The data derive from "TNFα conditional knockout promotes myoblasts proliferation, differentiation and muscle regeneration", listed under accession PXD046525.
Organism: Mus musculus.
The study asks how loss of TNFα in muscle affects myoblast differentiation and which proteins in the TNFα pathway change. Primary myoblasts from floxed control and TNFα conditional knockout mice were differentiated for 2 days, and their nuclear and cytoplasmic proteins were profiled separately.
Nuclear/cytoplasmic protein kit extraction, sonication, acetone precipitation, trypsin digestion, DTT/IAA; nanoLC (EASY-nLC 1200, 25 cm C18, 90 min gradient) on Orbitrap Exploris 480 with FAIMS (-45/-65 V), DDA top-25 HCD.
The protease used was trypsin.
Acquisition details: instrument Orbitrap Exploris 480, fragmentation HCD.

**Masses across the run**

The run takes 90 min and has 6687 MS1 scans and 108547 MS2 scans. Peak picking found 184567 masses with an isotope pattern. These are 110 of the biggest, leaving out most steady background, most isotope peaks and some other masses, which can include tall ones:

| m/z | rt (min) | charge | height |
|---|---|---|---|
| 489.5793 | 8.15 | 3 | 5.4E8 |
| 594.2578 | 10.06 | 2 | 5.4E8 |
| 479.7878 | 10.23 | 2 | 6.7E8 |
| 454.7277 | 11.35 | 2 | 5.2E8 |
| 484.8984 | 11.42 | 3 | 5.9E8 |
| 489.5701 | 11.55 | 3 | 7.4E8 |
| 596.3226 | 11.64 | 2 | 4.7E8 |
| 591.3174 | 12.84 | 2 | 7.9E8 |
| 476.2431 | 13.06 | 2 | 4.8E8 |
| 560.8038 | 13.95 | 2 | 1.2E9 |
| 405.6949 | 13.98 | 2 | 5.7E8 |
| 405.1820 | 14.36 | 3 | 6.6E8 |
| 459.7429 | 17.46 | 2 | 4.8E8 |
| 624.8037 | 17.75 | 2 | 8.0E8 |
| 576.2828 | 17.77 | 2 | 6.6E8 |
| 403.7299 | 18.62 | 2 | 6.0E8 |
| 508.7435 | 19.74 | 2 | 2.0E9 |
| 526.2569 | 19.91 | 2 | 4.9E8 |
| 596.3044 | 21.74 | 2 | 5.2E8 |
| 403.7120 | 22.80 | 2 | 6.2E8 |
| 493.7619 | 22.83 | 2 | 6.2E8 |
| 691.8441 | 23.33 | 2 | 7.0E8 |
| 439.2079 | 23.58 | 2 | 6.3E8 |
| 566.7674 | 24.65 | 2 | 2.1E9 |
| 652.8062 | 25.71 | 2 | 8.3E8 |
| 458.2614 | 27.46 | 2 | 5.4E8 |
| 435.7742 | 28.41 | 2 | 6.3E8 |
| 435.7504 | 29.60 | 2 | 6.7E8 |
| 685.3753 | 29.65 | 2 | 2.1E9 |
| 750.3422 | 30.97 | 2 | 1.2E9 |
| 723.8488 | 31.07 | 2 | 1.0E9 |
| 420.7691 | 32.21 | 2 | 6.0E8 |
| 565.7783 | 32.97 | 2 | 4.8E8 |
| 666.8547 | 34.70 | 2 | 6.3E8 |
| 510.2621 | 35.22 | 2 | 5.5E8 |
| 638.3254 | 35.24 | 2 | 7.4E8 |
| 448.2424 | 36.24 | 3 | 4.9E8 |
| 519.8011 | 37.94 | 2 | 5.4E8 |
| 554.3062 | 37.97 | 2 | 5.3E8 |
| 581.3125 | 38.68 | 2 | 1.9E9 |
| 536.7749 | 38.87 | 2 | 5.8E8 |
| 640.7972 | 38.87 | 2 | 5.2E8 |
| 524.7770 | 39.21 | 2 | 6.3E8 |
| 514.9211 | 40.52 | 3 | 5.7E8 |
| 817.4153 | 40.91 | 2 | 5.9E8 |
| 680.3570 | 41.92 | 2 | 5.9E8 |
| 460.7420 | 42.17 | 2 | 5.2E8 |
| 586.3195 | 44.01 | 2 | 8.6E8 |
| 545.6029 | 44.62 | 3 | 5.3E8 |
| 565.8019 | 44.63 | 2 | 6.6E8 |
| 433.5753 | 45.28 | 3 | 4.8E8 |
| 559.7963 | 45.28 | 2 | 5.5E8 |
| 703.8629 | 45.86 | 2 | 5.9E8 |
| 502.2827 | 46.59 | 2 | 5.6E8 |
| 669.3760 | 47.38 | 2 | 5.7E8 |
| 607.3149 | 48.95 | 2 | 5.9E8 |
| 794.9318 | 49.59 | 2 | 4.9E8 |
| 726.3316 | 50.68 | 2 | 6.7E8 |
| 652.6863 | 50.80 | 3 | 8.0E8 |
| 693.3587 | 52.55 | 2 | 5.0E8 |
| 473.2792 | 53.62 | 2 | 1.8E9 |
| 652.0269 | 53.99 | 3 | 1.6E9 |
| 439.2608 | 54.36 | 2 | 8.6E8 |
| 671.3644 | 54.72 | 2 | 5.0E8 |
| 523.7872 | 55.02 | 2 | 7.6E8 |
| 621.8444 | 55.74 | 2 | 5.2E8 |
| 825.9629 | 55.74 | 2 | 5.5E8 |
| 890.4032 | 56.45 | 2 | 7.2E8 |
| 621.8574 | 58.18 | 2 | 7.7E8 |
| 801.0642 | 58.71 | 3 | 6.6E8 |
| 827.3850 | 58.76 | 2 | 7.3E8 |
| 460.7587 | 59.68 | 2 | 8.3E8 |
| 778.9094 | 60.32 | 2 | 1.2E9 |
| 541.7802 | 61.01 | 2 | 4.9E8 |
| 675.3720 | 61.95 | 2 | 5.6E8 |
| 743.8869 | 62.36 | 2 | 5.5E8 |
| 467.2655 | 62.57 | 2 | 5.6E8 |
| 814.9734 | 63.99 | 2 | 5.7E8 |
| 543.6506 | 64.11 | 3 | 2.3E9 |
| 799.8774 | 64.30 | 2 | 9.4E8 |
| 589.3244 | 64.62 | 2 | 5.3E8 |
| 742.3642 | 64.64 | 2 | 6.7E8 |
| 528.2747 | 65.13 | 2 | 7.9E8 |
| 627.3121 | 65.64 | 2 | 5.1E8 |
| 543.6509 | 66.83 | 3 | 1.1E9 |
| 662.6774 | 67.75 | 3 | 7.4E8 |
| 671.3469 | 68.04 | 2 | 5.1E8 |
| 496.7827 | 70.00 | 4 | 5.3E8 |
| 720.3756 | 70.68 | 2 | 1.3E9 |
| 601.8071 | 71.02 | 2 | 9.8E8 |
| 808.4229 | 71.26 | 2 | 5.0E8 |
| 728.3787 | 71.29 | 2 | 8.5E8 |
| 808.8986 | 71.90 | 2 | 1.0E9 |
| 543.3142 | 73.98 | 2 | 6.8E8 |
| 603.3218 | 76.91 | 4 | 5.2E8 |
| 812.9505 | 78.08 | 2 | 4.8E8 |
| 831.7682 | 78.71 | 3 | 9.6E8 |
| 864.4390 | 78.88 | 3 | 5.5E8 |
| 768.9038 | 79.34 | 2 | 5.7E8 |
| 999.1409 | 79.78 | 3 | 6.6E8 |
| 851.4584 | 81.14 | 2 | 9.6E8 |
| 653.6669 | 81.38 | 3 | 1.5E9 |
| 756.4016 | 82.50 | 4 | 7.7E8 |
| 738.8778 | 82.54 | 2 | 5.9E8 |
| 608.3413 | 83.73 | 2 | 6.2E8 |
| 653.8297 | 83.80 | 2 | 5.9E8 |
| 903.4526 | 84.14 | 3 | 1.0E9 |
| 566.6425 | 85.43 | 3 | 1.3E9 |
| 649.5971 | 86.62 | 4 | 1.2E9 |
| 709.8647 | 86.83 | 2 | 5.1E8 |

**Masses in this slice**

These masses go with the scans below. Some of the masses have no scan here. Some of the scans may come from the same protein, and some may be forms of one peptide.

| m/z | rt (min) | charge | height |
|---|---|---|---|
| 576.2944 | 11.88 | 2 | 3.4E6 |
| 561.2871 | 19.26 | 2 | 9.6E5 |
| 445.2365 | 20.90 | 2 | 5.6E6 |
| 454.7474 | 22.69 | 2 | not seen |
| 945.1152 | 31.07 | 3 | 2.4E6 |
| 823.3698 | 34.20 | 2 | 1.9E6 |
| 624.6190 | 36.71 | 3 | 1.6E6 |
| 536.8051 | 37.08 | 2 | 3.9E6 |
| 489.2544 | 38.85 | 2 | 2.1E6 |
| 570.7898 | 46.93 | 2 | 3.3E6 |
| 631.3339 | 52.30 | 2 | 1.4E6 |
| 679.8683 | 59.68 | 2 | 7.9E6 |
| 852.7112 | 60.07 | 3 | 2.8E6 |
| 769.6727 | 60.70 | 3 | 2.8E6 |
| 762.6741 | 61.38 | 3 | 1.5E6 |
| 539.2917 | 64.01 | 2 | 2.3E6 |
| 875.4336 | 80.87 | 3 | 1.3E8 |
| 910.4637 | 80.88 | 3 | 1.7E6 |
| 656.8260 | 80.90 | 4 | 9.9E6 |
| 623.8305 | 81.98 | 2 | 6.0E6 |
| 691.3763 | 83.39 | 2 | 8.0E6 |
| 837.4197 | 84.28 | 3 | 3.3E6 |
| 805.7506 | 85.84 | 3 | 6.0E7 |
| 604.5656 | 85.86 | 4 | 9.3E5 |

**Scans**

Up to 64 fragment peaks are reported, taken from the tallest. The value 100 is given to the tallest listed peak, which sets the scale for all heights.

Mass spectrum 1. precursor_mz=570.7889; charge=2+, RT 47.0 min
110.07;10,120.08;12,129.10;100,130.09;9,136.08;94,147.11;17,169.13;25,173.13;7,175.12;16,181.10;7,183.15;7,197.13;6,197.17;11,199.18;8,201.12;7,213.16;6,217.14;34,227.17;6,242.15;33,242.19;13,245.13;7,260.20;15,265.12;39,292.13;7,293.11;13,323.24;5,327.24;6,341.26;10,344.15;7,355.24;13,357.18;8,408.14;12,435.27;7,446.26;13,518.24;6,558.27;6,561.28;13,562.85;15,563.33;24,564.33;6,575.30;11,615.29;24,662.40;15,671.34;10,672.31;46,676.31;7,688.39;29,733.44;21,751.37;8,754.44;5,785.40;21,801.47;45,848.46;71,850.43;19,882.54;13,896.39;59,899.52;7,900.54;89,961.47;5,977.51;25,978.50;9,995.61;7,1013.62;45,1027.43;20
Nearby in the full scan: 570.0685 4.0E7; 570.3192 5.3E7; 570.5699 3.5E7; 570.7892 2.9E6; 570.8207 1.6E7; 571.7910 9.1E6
Top candidate: YEDAVQFIR
Confidence in the match: very high
Fragment assignments: y1 = 175.12 | y3 = 435.27 | y4 = 563.33 | y5 = 662.40 | y6 = 733.44 | y7 = 848.46 | y8 = 977.51 | b2 = 293.11 | b3 = 408.14 | a2 = 265.12 | immonium F = 120.08 | immonium Y = 136.08
Likely interfering peptide: KLVILEGELK [z=2] - y1 = 147.11 | b2 = 242.19 | y2 = 260.20 | b3 = 341.26 | y4 = 446.26 | y5 = 575.30 | y6 = 688.39 | y7 = 801.47 | y8 = 900.54 | y9 = 1013.62

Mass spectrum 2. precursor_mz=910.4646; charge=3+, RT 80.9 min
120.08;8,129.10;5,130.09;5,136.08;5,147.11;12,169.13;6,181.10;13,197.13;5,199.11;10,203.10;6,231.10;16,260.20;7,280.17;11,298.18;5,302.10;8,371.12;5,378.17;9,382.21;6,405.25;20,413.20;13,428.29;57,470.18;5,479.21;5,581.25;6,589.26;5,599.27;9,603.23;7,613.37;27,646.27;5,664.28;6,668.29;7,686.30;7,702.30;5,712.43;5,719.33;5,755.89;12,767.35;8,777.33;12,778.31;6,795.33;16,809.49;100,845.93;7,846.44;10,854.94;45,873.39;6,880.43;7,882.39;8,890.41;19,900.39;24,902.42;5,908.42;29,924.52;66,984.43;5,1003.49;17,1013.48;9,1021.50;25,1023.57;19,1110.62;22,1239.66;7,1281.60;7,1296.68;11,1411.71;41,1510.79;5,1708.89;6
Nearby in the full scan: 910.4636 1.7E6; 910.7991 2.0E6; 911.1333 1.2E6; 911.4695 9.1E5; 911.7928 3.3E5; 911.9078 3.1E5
Top candidate: TEFTQGMILPTVN[Deamidated]GESVDPVGQPALK
Confidence in the match: very high
Fragment assignments: y1 = 147.11 | y2 = 260.20 | y4 = 428.29 | y6 = 613.37 | y7 = 712.43 | y8 = 809.49 | y8 2+ = 405.25 | y9 = 924.52 | y11 = 1110.62 | y12 = 1239.66 | y13 = 1296.68 | y14 = 1411.71 | y15 = 1510.79 | y15 2+ = 755.89 | y17 = 1708.89 | y17 2+ = 854.94 | b2 = 231.10 | b3 = 378.17 | b4 = 479.21 | b7 = 795.33 | b8 = 908.42 | b9 = 1021.50 | y1-H2O = 129.10 | y1-NH3 = 130.09 | y17-H2O 2+ = 845.93 | y17-NH3 2+ = 846.44 | b5-H2O = 589.26 | b7-H2O = 777.33 | b7-NH3 = 778.31 | b8-H2O = 890.41 | b9-H2O = 1003.49 | a2 = 203.10 | internal PV-CO = 169.13 | internal PT-H2O = 181.10 | internal PV = 197.13 | internal PT = 199.11 | internal PTV-H2O = 280.17 | internal PTV = 298.18 | internal N[Deamidated]GE = 302.10 | internal PVGQ = 382.21 | internal PTVN[Deamidated] = 413.20 | internal PTVN[Deamidated]GE = 599.27 | immonium F = 120.08

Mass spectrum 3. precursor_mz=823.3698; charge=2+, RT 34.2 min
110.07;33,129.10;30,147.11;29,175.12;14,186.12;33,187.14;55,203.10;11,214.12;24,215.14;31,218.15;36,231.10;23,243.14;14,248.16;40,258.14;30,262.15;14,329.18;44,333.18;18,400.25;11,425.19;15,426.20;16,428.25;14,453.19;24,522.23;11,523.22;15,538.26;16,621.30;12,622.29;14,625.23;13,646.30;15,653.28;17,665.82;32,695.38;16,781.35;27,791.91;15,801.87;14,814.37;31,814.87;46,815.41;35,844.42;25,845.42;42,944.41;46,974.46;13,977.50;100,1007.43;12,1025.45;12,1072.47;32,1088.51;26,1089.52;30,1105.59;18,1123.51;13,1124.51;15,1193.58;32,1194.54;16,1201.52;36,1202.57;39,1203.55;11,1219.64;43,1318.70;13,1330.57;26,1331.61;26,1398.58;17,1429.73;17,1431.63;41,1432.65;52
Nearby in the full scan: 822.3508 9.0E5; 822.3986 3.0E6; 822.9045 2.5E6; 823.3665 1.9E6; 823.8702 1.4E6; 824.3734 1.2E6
Top candidate: TLTEEQYQDFESR
Confidence in the match: very high
Fragment assignments: y1 = 175.12 | y2 = 262.15 | y4 = 538.26 | y5 = 653.28 | y6 = 781.35 | y7 = 944.41 | y8 = 1072.47 | y9 = 1201.52 | y10 = 1330.57 | y11 = 1431.63 | b2 = 215.14 | a2 = 187.14 | prec-H2O 2+ = 814.37 | prec-NH3 2+ = 814.87
Likely interfering peptide: TGVAVNKPAEFTVDAK [z=2] - y1 = 147.11 | y2 = 218.15 | b3 = 258.14 | b4 = 329.18 | y3 = 333.18 | b5 = 428.25 | y9 = 977.50 | y10 = 1105.59 | y11 = 1219.64 | y12 = 1318.70 | b14 = 1429.73

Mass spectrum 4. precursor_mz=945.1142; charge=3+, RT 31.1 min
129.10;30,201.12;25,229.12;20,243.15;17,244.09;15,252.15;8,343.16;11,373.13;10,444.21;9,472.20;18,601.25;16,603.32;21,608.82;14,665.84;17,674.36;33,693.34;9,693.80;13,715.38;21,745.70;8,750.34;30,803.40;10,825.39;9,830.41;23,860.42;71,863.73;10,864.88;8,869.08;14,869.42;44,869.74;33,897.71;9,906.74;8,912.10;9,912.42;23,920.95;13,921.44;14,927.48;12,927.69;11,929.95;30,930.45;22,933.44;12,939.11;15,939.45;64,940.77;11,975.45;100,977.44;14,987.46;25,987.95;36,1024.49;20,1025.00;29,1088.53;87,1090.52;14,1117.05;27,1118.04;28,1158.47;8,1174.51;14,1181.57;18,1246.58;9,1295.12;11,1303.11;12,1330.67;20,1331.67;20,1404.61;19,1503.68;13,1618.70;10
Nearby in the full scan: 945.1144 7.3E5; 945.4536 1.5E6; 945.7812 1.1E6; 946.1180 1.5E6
Top candidate: VENEEGKC[Carbamidomethyl]EVTEVNKLDGEASINNR
Confidence in the match: very high
Fragment assignments: y5 = 603.32 | y6 = 674.36 | y7 = 803.40 | y8 = 860.42 | y9 = 975.45 | y10 = 1088.53 | y11 2+ = 608.82 | y12 = 1330.67 | y12 2+ = 665.84 | y13 2+ = 715.38 | y15 2+ = 830.41 | y18 2+ = 1024.49 | y20 2+ = 1117.05 | y21 2+ = 1181.57 | y23 2+ = 1303.11 | y23 3+ = 869.08 | b2 = 229.12 | b3 = 343.16 | b4 = 472.20 | b5 = 601.25 | b10 = 1174.51 | b12 = 1404.61 | b13 = 1503.68 | b16 2+ = 929.95 | b17 2+ = 987.46 | b12-H2O 2+ = 693.80 | b15-NH3 2+ = 864.88 | b16-H2O 2+ = 920.95 | b16-NH3 2+ = 921.44 | a2 = 201.12 | a4 = 444.21 | prec-H2O 3+ = 939.11 | prec-NH3 3+ = 939.45 | internal NK = 243.15 | internal EN = 244.09 | y12 iso1 = 1331.67

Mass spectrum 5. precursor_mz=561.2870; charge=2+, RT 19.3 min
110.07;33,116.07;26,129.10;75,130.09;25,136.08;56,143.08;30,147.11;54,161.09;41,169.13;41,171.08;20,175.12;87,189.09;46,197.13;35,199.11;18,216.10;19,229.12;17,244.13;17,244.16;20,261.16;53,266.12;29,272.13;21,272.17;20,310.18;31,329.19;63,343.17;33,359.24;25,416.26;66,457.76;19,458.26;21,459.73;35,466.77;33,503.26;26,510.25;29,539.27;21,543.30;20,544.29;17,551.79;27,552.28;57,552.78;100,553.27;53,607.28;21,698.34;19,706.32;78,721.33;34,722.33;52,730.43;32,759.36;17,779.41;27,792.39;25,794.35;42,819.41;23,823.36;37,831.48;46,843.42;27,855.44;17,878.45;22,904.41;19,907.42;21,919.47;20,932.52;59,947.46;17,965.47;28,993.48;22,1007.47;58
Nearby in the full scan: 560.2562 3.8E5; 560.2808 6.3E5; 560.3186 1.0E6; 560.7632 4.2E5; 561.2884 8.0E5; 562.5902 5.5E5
Top candidate: RADTFDLQR
Confidence in the match: high
Fragment assignments: y1 = 175.12 | y3 = 416.26 | y6 = 779.41 | y8 = 965.47 | b3 = 343.17 | b6 = 706.32 | b7 = 819.41 | b8 = 947.46 | a8 = 919.47 | prec-H2O 2+ = 552.28 | prec-NH3 2+ = 552.78

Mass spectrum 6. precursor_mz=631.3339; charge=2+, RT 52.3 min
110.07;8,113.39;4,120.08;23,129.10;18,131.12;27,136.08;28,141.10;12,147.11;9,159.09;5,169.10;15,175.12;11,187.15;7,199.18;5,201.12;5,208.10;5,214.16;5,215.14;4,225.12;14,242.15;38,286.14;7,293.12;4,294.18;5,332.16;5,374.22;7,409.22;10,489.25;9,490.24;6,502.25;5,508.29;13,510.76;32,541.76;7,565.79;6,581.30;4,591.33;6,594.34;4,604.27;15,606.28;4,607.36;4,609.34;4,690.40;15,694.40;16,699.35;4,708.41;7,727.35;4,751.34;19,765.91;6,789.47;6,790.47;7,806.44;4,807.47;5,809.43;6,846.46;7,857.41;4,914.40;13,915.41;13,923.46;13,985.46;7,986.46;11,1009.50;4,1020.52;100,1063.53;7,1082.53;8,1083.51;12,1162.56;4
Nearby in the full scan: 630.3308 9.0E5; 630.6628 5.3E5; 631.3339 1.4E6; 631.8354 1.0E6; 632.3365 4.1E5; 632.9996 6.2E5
Top candidate: IQPNDGPVFFK
Confidence in the match: very high
Fragment assignments: y1 = 147.11 | y2 = 294.18 | y6 = 694.40 | y7 = 809.43 | y8 = 923.46 | y9 = 1020.52 | y9 2+ = 510.76 | b2 = 242.15 | y1-H2O = 129.10 | y9-NH3 2+ = 502.25 | y10-H2O 2+ = 565.79 | b2-NH3 = 225.12 | a2 = 214.16 | immonium F = 120.08

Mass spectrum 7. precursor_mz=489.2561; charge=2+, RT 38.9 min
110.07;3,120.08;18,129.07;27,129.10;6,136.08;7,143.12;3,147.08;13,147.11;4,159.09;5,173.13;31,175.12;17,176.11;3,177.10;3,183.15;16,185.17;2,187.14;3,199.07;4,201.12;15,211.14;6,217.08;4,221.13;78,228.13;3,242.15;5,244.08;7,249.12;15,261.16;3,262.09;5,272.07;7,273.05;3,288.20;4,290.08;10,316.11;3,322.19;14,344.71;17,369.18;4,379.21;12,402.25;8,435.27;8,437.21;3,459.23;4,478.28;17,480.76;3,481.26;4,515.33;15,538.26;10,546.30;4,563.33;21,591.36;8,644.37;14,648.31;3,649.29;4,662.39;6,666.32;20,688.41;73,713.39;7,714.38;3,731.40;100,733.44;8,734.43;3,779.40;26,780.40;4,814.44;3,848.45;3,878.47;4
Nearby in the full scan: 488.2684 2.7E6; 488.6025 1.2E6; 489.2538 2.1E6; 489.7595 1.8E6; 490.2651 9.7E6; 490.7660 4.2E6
Compared with scan 1, this peptide measures about 163.07 Da lighter. Shared peaks include that scan's y1, y3, y4, y5, y6 and y7.
Top candidate: EDAVQFIR
Confidence in the match: high
Fragment assignments: y1 = 175.12 | y2 = 288.20 | y3 = 435.27 | y4 = 563.33 | y5 = 662.39 | y6 = 733.44 | y7 = 848.45 | b3 = 316.11 | y4-NH3 = 546.30 | a2 = 217.08 | immonium F = 120.08

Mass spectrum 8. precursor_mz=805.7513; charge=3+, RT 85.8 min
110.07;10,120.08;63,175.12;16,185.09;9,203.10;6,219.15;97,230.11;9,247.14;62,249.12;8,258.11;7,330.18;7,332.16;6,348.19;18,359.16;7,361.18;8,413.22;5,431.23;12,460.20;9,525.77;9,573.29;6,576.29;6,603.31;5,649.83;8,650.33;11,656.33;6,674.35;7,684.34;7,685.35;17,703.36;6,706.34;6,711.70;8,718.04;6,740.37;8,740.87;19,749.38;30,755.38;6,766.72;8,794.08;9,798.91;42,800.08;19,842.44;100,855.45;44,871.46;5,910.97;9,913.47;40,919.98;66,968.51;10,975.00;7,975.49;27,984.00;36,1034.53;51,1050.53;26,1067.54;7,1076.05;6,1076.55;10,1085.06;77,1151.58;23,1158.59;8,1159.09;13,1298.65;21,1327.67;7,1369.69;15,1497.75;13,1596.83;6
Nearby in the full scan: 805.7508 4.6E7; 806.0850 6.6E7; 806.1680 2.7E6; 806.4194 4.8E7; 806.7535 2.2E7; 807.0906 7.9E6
Top candidate: VFTTQELVQAFTHAPAALEADR
Confidence in the match: very high
Fragment assignments: y1 = 175.12 | y3 = 361.18 | y5 = 603.31 | y6 = 674.35 | y8 = 842.44 | y9 = 913.47 | y10 = 1050.53 | y10 2+ = 525.77 | y11 = 1151.58 | y11 2+ = 576.29 | y12 = 1298.65 | y12 2+ = 649.83 | y13 = 1369.69 | y13 2+ = 685.35 | y14 = 1497.75 | y14 2+ = 749.38 | y15 = 1596.83 | y15 2+ = 798.91 | y16 2+ = 855.45 | y17 2+ = 919.98 | y18 2+ = 984.00 | y19 2+ = 1034.53 | y20 2+ = 1085.06 | y21 2+ = 1158.59 | b2 = 247.14 | b3 = 348.19 | b6 = 706.34 | y14-H2O 2+ = 740.37 | y14-NH3 2+ = 740.87 | y17-H2O 2+ = 910.97 | y18-H2O 2+ = 975.00 | y18-NH3 2+ = 975.49 | y20-H2O 2+ = 1076.05 | y20-NH3 2+ = 1076.55 | b3-H2O = 330.18 | b4-H2O = 431.23 | a2 = 219.15 | internal TT-H2O = 185.09 | internal TT = 203.10 | internal TQ = 230.11 | internal FT = 249.12 | internal QE = 258.11 | internal TQE = 359.16 | internal TTQE = 460.20 | immonium H = 110.07 | immonium F = 120.08 | y12 2+ iso1 = 650.33 | y21 2+ iso1 = 1159.09

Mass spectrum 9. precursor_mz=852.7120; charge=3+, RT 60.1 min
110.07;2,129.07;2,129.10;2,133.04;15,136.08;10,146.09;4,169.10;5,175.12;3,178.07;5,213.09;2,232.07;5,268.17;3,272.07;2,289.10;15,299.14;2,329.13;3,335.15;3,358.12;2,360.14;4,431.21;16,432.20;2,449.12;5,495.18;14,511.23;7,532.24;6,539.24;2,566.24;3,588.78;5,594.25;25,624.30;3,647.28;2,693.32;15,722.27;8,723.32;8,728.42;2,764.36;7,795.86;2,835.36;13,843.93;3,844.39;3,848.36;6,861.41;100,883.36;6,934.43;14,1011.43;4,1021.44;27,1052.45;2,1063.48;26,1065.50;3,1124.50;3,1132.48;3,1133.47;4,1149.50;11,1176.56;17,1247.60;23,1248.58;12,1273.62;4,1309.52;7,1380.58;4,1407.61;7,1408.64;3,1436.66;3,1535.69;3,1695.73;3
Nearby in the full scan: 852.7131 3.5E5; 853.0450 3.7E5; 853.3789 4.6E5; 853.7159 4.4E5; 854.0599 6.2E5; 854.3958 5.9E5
Top candidate: YYEHELVELAC[Carbamidomethyl]QC[Carbamidomethyl]PAVVC[Carbamidomethyl]C[Carbamidomethyl]R
Confidence in the match: very high
Fragment assignments: y1 = 175.12 | y2 = 335.15 | y3 = 495.18 | y4 = 594.25 | y5 = 693.32 | y6 = 764.36 | y7 = 861.41 | y7 2+ = 431.21 | y8 = 1021.44 | y8 2+ = 511.23 | y9 = 1149.50 | y10 = 1309.52 | y11 = 1380.58 | b5 = 722.27 | b6 = 835.36 | b7 = 934.43 | b8 = 1063.48 | b8 2+ = 532.24 | b9 = 1176.56 | b9 2+ = 588.78 | b10 = 1247.60 | b10 2+ = 624.30 | b11 = 1407.61 | b12 = 1535.69 | b13 = 1695.73 | b13 2+ = 848.36 | y7-NH3 = 844.39 | y9-NH3 = 1132.48 | a2 = 299.14 | internal PA = 169.10 | internal AC[Carbamidomethyl] = 232.07 | internal PAV = 268.17 | internal C[Carbamidomethyl]Q = 289.10 | internal C[Carbamidomethyl]PA = 329.13 | internal AC[Carbamidomethyl]Q = 360.14 | internal C[Carbamidomethyl]QC[Carbamidomethyl] = 449.12 | immonium H = 110.07 | immonium C(cam) = 133.04 | immonium Y = 136.08

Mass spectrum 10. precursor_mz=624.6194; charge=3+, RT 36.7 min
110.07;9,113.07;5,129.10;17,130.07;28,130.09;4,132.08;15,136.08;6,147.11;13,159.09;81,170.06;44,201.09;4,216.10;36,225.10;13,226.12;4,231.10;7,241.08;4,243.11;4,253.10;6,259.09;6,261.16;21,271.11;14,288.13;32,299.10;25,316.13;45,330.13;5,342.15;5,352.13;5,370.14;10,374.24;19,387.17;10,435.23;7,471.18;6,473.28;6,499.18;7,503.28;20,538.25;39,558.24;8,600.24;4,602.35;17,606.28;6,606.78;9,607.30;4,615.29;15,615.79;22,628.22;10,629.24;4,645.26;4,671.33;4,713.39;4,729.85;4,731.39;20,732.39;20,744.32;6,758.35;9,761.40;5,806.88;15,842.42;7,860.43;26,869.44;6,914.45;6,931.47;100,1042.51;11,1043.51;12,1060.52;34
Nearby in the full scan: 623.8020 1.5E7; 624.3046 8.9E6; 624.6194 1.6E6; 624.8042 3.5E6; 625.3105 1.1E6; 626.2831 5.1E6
Top candidate: EEPGC[Carbamidomethyl]C[Carbamidomethyl]VAVHC[Carbamidomethyl]VAGLGR picked at isotope +1
Confidence in the match: high
Fragment assignments: y5 = 473.28 | y7 = 732.39 | y8 = 869.44 | y8 2+ = 435.23 | y13 2+ = 729.85 | y14 2+ = 758.35 | y15 2+ = 806.88 | y15 3+ = 538.25 | b2 = 259.09 | b2-H2O = 241.08 | a2 = 231.10 | immonium H = 110.07

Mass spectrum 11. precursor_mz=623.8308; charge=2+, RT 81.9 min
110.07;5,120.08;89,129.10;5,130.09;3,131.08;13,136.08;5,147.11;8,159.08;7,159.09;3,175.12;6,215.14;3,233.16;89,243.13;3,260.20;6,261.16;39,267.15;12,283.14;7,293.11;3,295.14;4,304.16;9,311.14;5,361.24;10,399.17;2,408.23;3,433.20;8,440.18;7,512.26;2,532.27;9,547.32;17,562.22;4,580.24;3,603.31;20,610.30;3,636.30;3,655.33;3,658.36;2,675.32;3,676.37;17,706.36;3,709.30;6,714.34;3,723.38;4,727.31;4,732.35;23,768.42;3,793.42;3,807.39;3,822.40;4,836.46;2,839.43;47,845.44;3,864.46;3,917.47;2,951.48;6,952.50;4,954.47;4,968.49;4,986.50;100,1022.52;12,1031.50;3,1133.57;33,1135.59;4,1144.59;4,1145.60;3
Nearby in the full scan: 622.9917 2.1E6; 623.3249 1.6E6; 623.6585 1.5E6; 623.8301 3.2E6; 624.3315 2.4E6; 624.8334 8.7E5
Top candidate: IFFYEWTIK
Confidence in the match: very high
Fragment assignments: y1 = 147.11 | y2 = 260.20 | y3 = 361.24 | y4 = 547.32 | y5 = 676.37 | y6 = 839.43 | y7 = 986.50 | y8 = 1133.57 | b2 = 261.16 | b3 = 408.23 | y1-H2O = 129.10 | y1-NH3 = 130.09 | y5-H2O = 658.36 | y7-H2O = 968.49 | a2 = 233.16 | internal TI = 215.14 | internal FF-CO = 267.15 | internal FY-CO = 283.14 | internal YE = 293.11 | internal FF = 295.14 | internal FY = 311.14 | internal FYE = 440.18 | internal YEWT = 580.24 | immonium F = 120.08 | immonium Y = 136.08 | immonium W = 159.09

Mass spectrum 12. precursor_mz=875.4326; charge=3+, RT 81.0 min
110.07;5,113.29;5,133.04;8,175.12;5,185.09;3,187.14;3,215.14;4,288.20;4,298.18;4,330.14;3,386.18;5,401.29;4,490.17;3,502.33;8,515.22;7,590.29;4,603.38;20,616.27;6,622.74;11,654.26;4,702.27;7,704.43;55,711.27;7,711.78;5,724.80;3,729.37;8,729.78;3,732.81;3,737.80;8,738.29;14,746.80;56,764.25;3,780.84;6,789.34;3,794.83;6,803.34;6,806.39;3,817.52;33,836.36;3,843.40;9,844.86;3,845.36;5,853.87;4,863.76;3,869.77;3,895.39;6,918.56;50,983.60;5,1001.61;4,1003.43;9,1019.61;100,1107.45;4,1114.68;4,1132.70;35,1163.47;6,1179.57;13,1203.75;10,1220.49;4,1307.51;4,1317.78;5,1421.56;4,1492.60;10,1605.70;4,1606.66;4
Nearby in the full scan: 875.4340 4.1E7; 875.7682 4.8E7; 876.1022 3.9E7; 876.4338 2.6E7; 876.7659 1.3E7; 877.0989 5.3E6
Top candidate: TFHETLNC[Carbamidomethyl]C[Carbamidomethyl]GSNALTTLTTTILR
Confidence in the match: very high
Fragment assignments: y1 = 175.12 | y2 = 288.20 | y3 = 401.29 | y4 = 502.33 | y5 = 603.38 | y6 = 704.43 | y7 = 817.52 | y8 = 918.56 | y9 = 1019.61 | y10 = 1132.70 | y11 = 1203.75 | y12 = 1317.78 | b3 = 386.18 | b4 = 515.22 | b5 = 616.27 | b6 = 729.37 | b7 = 843.40 | b8 = 1003.43 | b9 = 1163.47 | b10 = 1220.49 | b11 = 1307.51 | b11 2+ = 654.26 | b12 = 1421.56 | b12 2+ = 711.27 | b13 = 1492.60 | b13 2+ = 746.80 | b14 = 1605.70 | b14 2+ = 803.34 | b15 2+ = 853.87 | y9-H2O = 1001.61 | y10-H2O = 1114.68 | y21-H2O 2+ = 1179.57 | b12-H2O 2+ = 702.27 | b13-H2O 2+ = 737.80 | b13-NH3 2+ = 738.29 | b14-NH3 2+ = 794.83 | b15-H2O 2+ = 844.86 | b15-NH3 2+ = 845.36 | b16-H2O 2+ = 895.39 | prec-NH3 3+ = 869.77 | internal TL-CO = 187.14 | internal TL = 215.14 | internal GSNA = 330.14 | immonium H = 110.07 | immonium C(cam) = 133.04

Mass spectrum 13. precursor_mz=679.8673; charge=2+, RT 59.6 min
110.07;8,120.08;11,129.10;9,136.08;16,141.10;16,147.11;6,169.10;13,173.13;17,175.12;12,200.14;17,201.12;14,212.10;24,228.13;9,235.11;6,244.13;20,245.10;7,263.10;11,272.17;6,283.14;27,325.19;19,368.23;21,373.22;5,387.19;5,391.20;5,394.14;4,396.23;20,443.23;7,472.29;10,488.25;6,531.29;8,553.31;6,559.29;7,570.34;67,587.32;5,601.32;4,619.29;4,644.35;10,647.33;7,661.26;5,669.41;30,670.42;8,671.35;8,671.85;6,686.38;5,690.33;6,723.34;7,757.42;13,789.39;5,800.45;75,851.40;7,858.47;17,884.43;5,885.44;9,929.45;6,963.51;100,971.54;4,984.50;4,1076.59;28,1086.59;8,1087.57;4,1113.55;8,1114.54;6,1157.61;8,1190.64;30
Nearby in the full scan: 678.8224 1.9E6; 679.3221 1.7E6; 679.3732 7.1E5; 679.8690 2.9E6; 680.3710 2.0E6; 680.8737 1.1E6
Top candidate: APNLYMVPQGIR
Confidence in the match: high
Fragment assignments: y1 = 175.12 | y5 = 570.34 | y6 = 669.41 | y7 = 800.45 | y8 = 963.51 | y9 = 1076.59 | y10 = 1190.64 | y11 2+ = 644.35 | b2 = 169.10 | b3 = 283.14 | b4 = 396.23 | b5 = 559.29 | b6 = 690.33 | b7 = 789.39 | y5-NH3 = 553.31 | a2 = 141.10 | a4 = 368.23 | a5 = 531.29 | prec-NH3 2+ = 671.35 | internal NL-CO = 200.14 | internal PN = 212.10 | internal NL = 228.13 | internal PNL = 325.19 | internal NLY = 391.20 | internal PNLYM = 619.29 | immonium Y = 136.08
Likely interfering peptide: SLADLTAVDVPTR [z=2] - b2 = 201.12 | y3 = 373.22 | b4 = 387.19 | y4 = 472.29 | y5 = 587.32 | b6 = 601.32 | y7 = 757.42 | y8 = 858.47 | y10 = 1086.59

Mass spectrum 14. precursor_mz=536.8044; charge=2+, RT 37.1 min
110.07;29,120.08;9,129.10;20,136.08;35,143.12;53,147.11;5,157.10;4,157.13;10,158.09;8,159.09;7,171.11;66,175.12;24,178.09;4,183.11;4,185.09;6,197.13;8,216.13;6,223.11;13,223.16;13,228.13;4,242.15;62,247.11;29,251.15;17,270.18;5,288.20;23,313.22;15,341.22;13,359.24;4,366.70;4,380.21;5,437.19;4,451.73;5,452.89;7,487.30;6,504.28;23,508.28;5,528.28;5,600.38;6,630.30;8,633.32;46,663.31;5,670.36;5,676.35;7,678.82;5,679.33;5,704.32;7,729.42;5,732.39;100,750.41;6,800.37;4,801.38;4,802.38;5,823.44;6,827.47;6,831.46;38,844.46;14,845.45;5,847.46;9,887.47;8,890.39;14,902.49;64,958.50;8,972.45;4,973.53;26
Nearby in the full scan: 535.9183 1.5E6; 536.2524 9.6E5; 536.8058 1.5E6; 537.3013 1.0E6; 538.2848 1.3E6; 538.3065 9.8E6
Top candidate: VAAVVESLER
Confidence in the match: very high
Fragment assignments: y1 = 175.12 | y4 = 504.28 | y5 = 633.32 | y6 = 732.39 | y6 2+ = 366.70 | y7 = 831.46 | y8 = 902.49 | y9 = 973.53 | b2 = 171.11 | b3 = 242.15 | b4 = 341.22 | y1-NH3 = 158.09 | a2 = 143.12 | a4 = 313.22 | prec-NH3 2+ = 528.28 | internal AVV = 270.18
Likely interfering peptide: LNDELQALR [z=2] - b2 = 228.13 | y2 = 288.20 | y3 = 359.24 | y4 = 487.30 | y5 = 600.38 | y6 = 729.42 | y7 = 844.46 | y8 = 958.50

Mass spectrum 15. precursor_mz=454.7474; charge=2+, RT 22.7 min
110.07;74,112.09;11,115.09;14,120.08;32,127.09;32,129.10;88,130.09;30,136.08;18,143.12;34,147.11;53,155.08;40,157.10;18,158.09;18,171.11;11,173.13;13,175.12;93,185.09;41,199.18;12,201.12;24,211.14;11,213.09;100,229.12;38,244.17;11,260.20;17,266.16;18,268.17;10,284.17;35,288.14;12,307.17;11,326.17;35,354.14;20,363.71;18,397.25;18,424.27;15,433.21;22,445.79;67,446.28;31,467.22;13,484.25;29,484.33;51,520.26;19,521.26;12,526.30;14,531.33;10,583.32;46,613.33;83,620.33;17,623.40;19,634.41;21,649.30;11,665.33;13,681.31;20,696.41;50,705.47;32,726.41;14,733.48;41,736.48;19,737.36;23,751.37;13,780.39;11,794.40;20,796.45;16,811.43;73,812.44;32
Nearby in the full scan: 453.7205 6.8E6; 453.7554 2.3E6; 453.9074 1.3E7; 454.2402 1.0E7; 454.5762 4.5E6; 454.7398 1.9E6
Top candidate: PDIVAEHK
Confidence in the match: very high
Fragment assignments: y1 = 147.11 | y2 = 284.17 | y4 = 484.25 | y5 = 583.32 | y6 = 696.41 | y7 = 811.43 | b2 = 213.09 | b3 = 326.17 | y1-H2O = 129.10 | y1-NH3 = 130.09 | y2-H2O = 266.16 | y4-NH3 = 467.22 | y7-NH3 = 794.40 | a2 = 185.09 | immonium H = 110.07

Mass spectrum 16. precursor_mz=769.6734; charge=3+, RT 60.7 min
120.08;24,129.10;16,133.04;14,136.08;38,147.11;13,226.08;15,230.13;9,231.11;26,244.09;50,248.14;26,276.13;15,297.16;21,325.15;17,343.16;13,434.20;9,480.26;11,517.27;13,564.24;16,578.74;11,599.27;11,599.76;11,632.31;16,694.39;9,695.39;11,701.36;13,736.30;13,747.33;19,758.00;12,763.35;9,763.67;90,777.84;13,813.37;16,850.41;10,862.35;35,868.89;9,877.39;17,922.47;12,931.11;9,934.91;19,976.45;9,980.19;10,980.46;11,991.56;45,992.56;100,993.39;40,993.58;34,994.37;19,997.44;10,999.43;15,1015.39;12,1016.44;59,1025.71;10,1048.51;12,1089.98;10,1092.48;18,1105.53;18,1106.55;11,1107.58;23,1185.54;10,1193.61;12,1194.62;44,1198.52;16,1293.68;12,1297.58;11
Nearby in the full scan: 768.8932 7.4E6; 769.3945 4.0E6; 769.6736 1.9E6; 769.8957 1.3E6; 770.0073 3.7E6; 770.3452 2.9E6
Top candidate: unidentified

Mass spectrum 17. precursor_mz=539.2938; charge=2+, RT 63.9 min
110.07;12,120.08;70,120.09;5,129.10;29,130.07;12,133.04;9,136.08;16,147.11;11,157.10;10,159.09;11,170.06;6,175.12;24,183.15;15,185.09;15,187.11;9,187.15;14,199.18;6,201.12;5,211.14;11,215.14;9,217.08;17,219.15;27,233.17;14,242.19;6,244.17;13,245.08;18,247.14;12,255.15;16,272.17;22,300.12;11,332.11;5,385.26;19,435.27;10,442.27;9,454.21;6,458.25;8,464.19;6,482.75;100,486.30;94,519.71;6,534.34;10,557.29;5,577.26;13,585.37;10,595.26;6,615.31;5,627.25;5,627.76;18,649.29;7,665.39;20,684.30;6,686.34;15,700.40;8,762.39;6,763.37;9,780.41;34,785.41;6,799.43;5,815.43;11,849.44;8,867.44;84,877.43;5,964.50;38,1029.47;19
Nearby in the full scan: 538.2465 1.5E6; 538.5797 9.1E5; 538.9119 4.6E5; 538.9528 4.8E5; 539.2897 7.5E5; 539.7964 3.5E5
Top candidate: IPSDMVFLR
Confidence in the match: very high
Fragment assignments: y1 = 175.12 | y3 = 435.27 | y4 = 534.34 | y5 = 665.39 | y6 = 780.41 | y7 = 867.44 | y8 = 964.50 | y8 2+ = 482.75 | b2 = 211.14 | y6-H2O = 762.39 | y7-H2O = 849.44 | a2 = 183.15 | internal PS-CO = 157.10 | internal PS = 185.09 | internal VF-CO = 219.15 | internal VF = 247.14 | internal PSD = 300.12 | immonium F = 120.08

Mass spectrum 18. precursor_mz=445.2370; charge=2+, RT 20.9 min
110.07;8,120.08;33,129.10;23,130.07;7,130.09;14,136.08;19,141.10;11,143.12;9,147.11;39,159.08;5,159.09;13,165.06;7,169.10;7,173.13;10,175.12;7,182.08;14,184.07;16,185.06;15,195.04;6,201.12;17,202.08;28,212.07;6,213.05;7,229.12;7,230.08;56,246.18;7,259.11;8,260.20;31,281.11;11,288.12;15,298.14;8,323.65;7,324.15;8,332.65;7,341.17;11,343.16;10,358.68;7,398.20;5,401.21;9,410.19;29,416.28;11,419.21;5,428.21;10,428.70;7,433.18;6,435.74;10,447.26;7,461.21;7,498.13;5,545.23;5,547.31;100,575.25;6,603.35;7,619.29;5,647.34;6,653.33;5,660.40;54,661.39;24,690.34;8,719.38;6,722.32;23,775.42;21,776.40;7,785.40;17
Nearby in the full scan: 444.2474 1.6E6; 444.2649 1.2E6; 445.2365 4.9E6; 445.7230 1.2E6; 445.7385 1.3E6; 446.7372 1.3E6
Top candidate: NDITGELK
Confidence in the match: very high
Fragment assignments: y1 = 147.11 | y2 = 260.20 | y5 = 547.31 | y6 = 660.40 | y7 = 775.42 | b2 = 230.08 | b3 = 343.16 | y1-H2O = 129.10 | y1-NH3 = 130.09 | b2-H2O = 212.07 | b2-NH3 = 213.05 | a2 = 202.08 | internal TGE = 288.12 | internal ITGE = 401.21

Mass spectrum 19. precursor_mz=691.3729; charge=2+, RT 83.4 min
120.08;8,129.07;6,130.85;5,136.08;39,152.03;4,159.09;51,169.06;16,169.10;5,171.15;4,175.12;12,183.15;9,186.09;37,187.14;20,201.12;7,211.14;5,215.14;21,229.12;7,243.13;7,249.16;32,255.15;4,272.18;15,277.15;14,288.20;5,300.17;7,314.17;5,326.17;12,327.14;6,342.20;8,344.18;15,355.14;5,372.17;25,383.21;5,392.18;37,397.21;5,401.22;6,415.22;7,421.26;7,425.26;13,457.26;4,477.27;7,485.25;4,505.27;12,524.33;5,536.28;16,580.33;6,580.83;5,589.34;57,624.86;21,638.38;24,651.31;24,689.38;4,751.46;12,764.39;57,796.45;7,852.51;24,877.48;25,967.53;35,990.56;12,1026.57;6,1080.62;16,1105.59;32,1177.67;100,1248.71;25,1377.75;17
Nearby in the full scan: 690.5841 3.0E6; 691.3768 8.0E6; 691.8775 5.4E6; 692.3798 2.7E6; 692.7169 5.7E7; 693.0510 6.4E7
Top candidate: WIADRTDVHIR
Confidence in the match: moderate
Fragment assignments: y1 = 175.12 | y2 = 288.20 | y3 = 425.26 | y4 = 524.33 | b2 = 300.17 | a2 = 272.18 | immonium W = 159.09

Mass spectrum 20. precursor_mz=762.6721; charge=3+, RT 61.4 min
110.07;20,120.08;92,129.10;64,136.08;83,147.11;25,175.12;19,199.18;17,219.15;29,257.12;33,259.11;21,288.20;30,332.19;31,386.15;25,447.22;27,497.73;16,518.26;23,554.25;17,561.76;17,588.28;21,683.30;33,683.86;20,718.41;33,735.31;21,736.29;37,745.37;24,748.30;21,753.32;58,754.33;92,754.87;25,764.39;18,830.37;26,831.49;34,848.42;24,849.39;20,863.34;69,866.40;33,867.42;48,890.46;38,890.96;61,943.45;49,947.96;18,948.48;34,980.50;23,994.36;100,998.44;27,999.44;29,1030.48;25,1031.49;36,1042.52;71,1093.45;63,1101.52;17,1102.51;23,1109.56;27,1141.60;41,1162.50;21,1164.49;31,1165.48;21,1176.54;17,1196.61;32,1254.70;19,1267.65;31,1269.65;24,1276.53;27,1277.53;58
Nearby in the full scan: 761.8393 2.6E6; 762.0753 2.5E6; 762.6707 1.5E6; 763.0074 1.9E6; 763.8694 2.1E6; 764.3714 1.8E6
Top candidate: QFYDQALQQAVMDDDAN[Deamidated]NAK
Confidence in the match: high
Fragment assignments: y1 = 147.11 | y3 = 332.19 | y4 = 447.22 | y5 = 518.26 | y7 = 748.30 | y8 = 863.34 | y9 = 994.36 | y10 = 1093.45 | y11 = 1164.49 | b6 = 753.32 | b7 = 866.40 | y1-H2O = 129.10 | b2-NH3 = 259.11 | b6-H2O = 735.31 | b6-NH3 = 736.29 | b7-NH3 = 849.39 | b10-NH3 = 1176.54 | immonium F = 120.08 | immonium Y = 136.08

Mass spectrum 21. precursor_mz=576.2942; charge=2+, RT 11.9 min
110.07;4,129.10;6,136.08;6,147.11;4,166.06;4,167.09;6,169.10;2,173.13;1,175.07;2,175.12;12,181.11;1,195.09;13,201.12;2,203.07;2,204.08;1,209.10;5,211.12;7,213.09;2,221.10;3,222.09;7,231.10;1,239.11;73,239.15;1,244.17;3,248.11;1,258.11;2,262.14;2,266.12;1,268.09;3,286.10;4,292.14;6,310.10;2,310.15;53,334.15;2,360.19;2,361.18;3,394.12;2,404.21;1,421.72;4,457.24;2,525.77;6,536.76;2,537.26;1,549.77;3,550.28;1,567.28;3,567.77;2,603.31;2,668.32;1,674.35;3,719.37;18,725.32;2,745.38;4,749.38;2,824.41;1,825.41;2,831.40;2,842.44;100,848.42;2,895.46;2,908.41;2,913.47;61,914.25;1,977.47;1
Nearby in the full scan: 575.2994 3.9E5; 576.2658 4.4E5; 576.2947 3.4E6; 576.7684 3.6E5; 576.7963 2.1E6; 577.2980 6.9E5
Compared with scan 8, the neutral mass is about 1263.66 Da lighter. Shared peaks include scan 8's y1, y3, y5, y6, y8, y9 and y10 2+.
Top candidate: THAPAALEADR
Confidence in the match: very high
Fragment assignments: y1 = 175.12 | y3 = 361.18 | y5 = 603.31 | y6 = 674.35 | y7 = 745.38 | y8 = 842.44 | y8 2+ = 421.72 | y9 = 913.47 | y9 2+ = 457.24 | y10 2+ = 525.77 | b2 = 239.11 | b3 = 310.15 | b10 = 977.47 | y8-NH3 = 825.41 | y9-H2O = 895.46 | b2-H2O = 221.10 | b3-H2O = 292.14 | a2 = 211.12 | prec-H2O 2+ = 567.28 | internal AP = 169.10 | internal HA-CO = 181.11 | internal HA = 209.10 | immonium H = 110.07

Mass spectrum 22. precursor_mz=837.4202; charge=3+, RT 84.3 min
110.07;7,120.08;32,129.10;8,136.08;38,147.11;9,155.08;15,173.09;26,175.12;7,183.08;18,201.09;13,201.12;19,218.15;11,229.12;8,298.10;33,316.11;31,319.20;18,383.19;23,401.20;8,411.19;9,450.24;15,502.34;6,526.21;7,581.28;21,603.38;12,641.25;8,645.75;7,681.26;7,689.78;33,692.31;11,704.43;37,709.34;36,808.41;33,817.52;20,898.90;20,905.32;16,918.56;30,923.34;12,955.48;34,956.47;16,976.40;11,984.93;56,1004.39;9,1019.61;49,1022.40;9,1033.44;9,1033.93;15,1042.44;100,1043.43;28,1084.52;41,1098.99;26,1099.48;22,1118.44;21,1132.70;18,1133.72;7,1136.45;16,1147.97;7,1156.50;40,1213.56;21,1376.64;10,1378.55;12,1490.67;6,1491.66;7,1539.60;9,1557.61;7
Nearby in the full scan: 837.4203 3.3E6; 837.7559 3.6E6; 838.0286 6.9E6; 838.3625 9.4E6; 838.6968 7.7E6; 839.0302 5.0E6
Relative to scan 12, the neutral mass is about 114.04 Da lighter. Shared peaks include that scan's y1, y4, y5, y6, y7, y8, y9 and y10. Moved by the same mass, divided by the ion's charge: that scan's b13 to 1378.55, b13 2+ to 689.78.
Top candidate: TFHETLNCCGSNALTTLTTTILR
Confidence in the match: high
Fragment assignments: y1 = 175.12 | y4 = 502.34 | y5 = 603.38 | y6 = 704.43 | y7 = 817.52 | y8 = 918.56 | y9 = 1019.61 | y10 = 1132.70 | b13 = 1378.55 | b13 2+ = 689.78 | b12-NH3 2+ = 645.75 | b13-NH3 2+ = 681.26 | immonium H = 110.07 | immonium F = 120.08

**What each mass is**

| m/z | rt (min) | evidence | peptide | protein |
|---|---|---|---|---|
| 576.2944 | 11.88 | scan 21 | THAPAALEADR | Ahsa1 |
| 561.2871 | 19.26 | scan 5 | RADTFDLQR | Tusc3 |
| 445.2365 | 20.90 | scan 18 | NDITGELK | Nqo1 |
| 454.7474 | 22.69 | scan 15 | PDIVAEHK | Nqo1 |
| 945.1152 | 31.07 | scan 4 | VENEEGKC[Carbamidomethyl]EVTEVNKLDGEASINNR | Ahsa1 |
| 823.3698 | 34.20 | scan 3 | TLTEEQYQDFESR | Atp9b |
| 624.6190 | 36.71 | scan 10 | EEPGC[Carbamidomethyl]C[Carbamidomethyl]VAVHC[Carbamidomethyl]VAGLGR picked at isotope +1 | Ptp4a2 |
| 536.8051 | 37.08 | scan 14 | VAAVVESLER | Atp9b |
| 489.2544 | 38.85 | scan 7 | EDAVQFIR | Ptp4a2 (or a close relative) |
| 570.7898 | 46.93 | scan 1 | YEDAVQFIR | Ptp4a2 (or a close relative) |
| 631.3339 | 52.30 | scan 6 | IQPNDGPVFFK | Cnrip1 |
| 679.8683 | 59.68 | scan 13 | APNLYMVPQGIR | - |
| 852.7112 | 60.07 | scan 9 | YYEHELVELAC[Carbamidomethyl]QC[Carbamidomethyl]PAVVC[Carbamidomethyl]C[Carbamidomethyl]R | Atp9b |
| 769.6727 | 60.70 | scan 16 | no label | - |
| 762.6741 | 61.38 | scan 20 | QFYDQALQQAVMDDDAN[Deamidated]NAK | Cd81 |
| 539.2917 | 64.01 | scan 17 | IPSDMVFLR | Atp9b |
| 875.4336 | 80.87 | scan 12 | TFHETLNC[Carbamidomethyl]C[Carbamidomethyl]GSNALTTLTTTILR | Cd81 |
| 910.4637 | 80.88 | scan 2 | TEFTQGMILPTVN[Deamidated]GESVDPVGQPALK | Ahsa1 |
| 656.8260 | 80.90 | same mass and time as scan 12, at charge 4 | TFHETLNC[Carbamidomethyl]C[Carbamidomethyl]GSNALTTLTTTILR | Cd81 |
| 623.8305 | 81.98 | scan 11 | IFFYEWTIK | Ahsa1 |
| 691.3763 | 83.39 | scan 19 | WIADRTDVHIR (uncertain) | Tusc3, if the peptide is right |
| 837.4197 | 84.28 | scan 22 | TFHETLNCCGSNALTTLTTTILR | Cd81 |
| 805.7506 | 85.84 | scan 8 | VFTTQELVQAFTHAPAALEADR | Ahsa1 |
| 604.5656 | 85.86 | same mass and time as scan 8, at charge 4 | VFTTQELVQAFTHAPAALEADR | Ahsa1 |

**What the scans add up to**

- Scans 1, 7 and 10: 3 peptides of Protein tyrosine phosphatase type IVA 2 (Ptp4a2, O70274). These scans cover residues 91-107 and 123-131 of its 167 residues. 2 of the peptides could also come from a close relative.
- Scans 2, 4, 8, 11 and 21: 5 peptides of Activator of 90 kDa heat shock protein ATPase homolog 1 (Ahsa1, Q8BK64). These scans cover residues 49-73, 78-86, 157-182 and 225-246 of its 338 residues.
- Scans 3, 9, 14 and 17: 4 peptides of Probable phospholipid-transporting ATPase IIB (Atp9b, P98195). These scans cover residues 245-253, 693-705, 720-729 and 828-847 of its 1146 residues.
- Scans 12, 20 and 22: 2 peptides of CD81 antigen (Cd81, P35762). These scans cover residues 125-144 and 149-171 of its 236 residues.
- Scans 15 and 18: 2 peptides of NAD(P)H dehydrogenase [quinone] 1 (Nqo1, Q64669). These scans cover residues 54-61 and 83-90 of its 274 residues.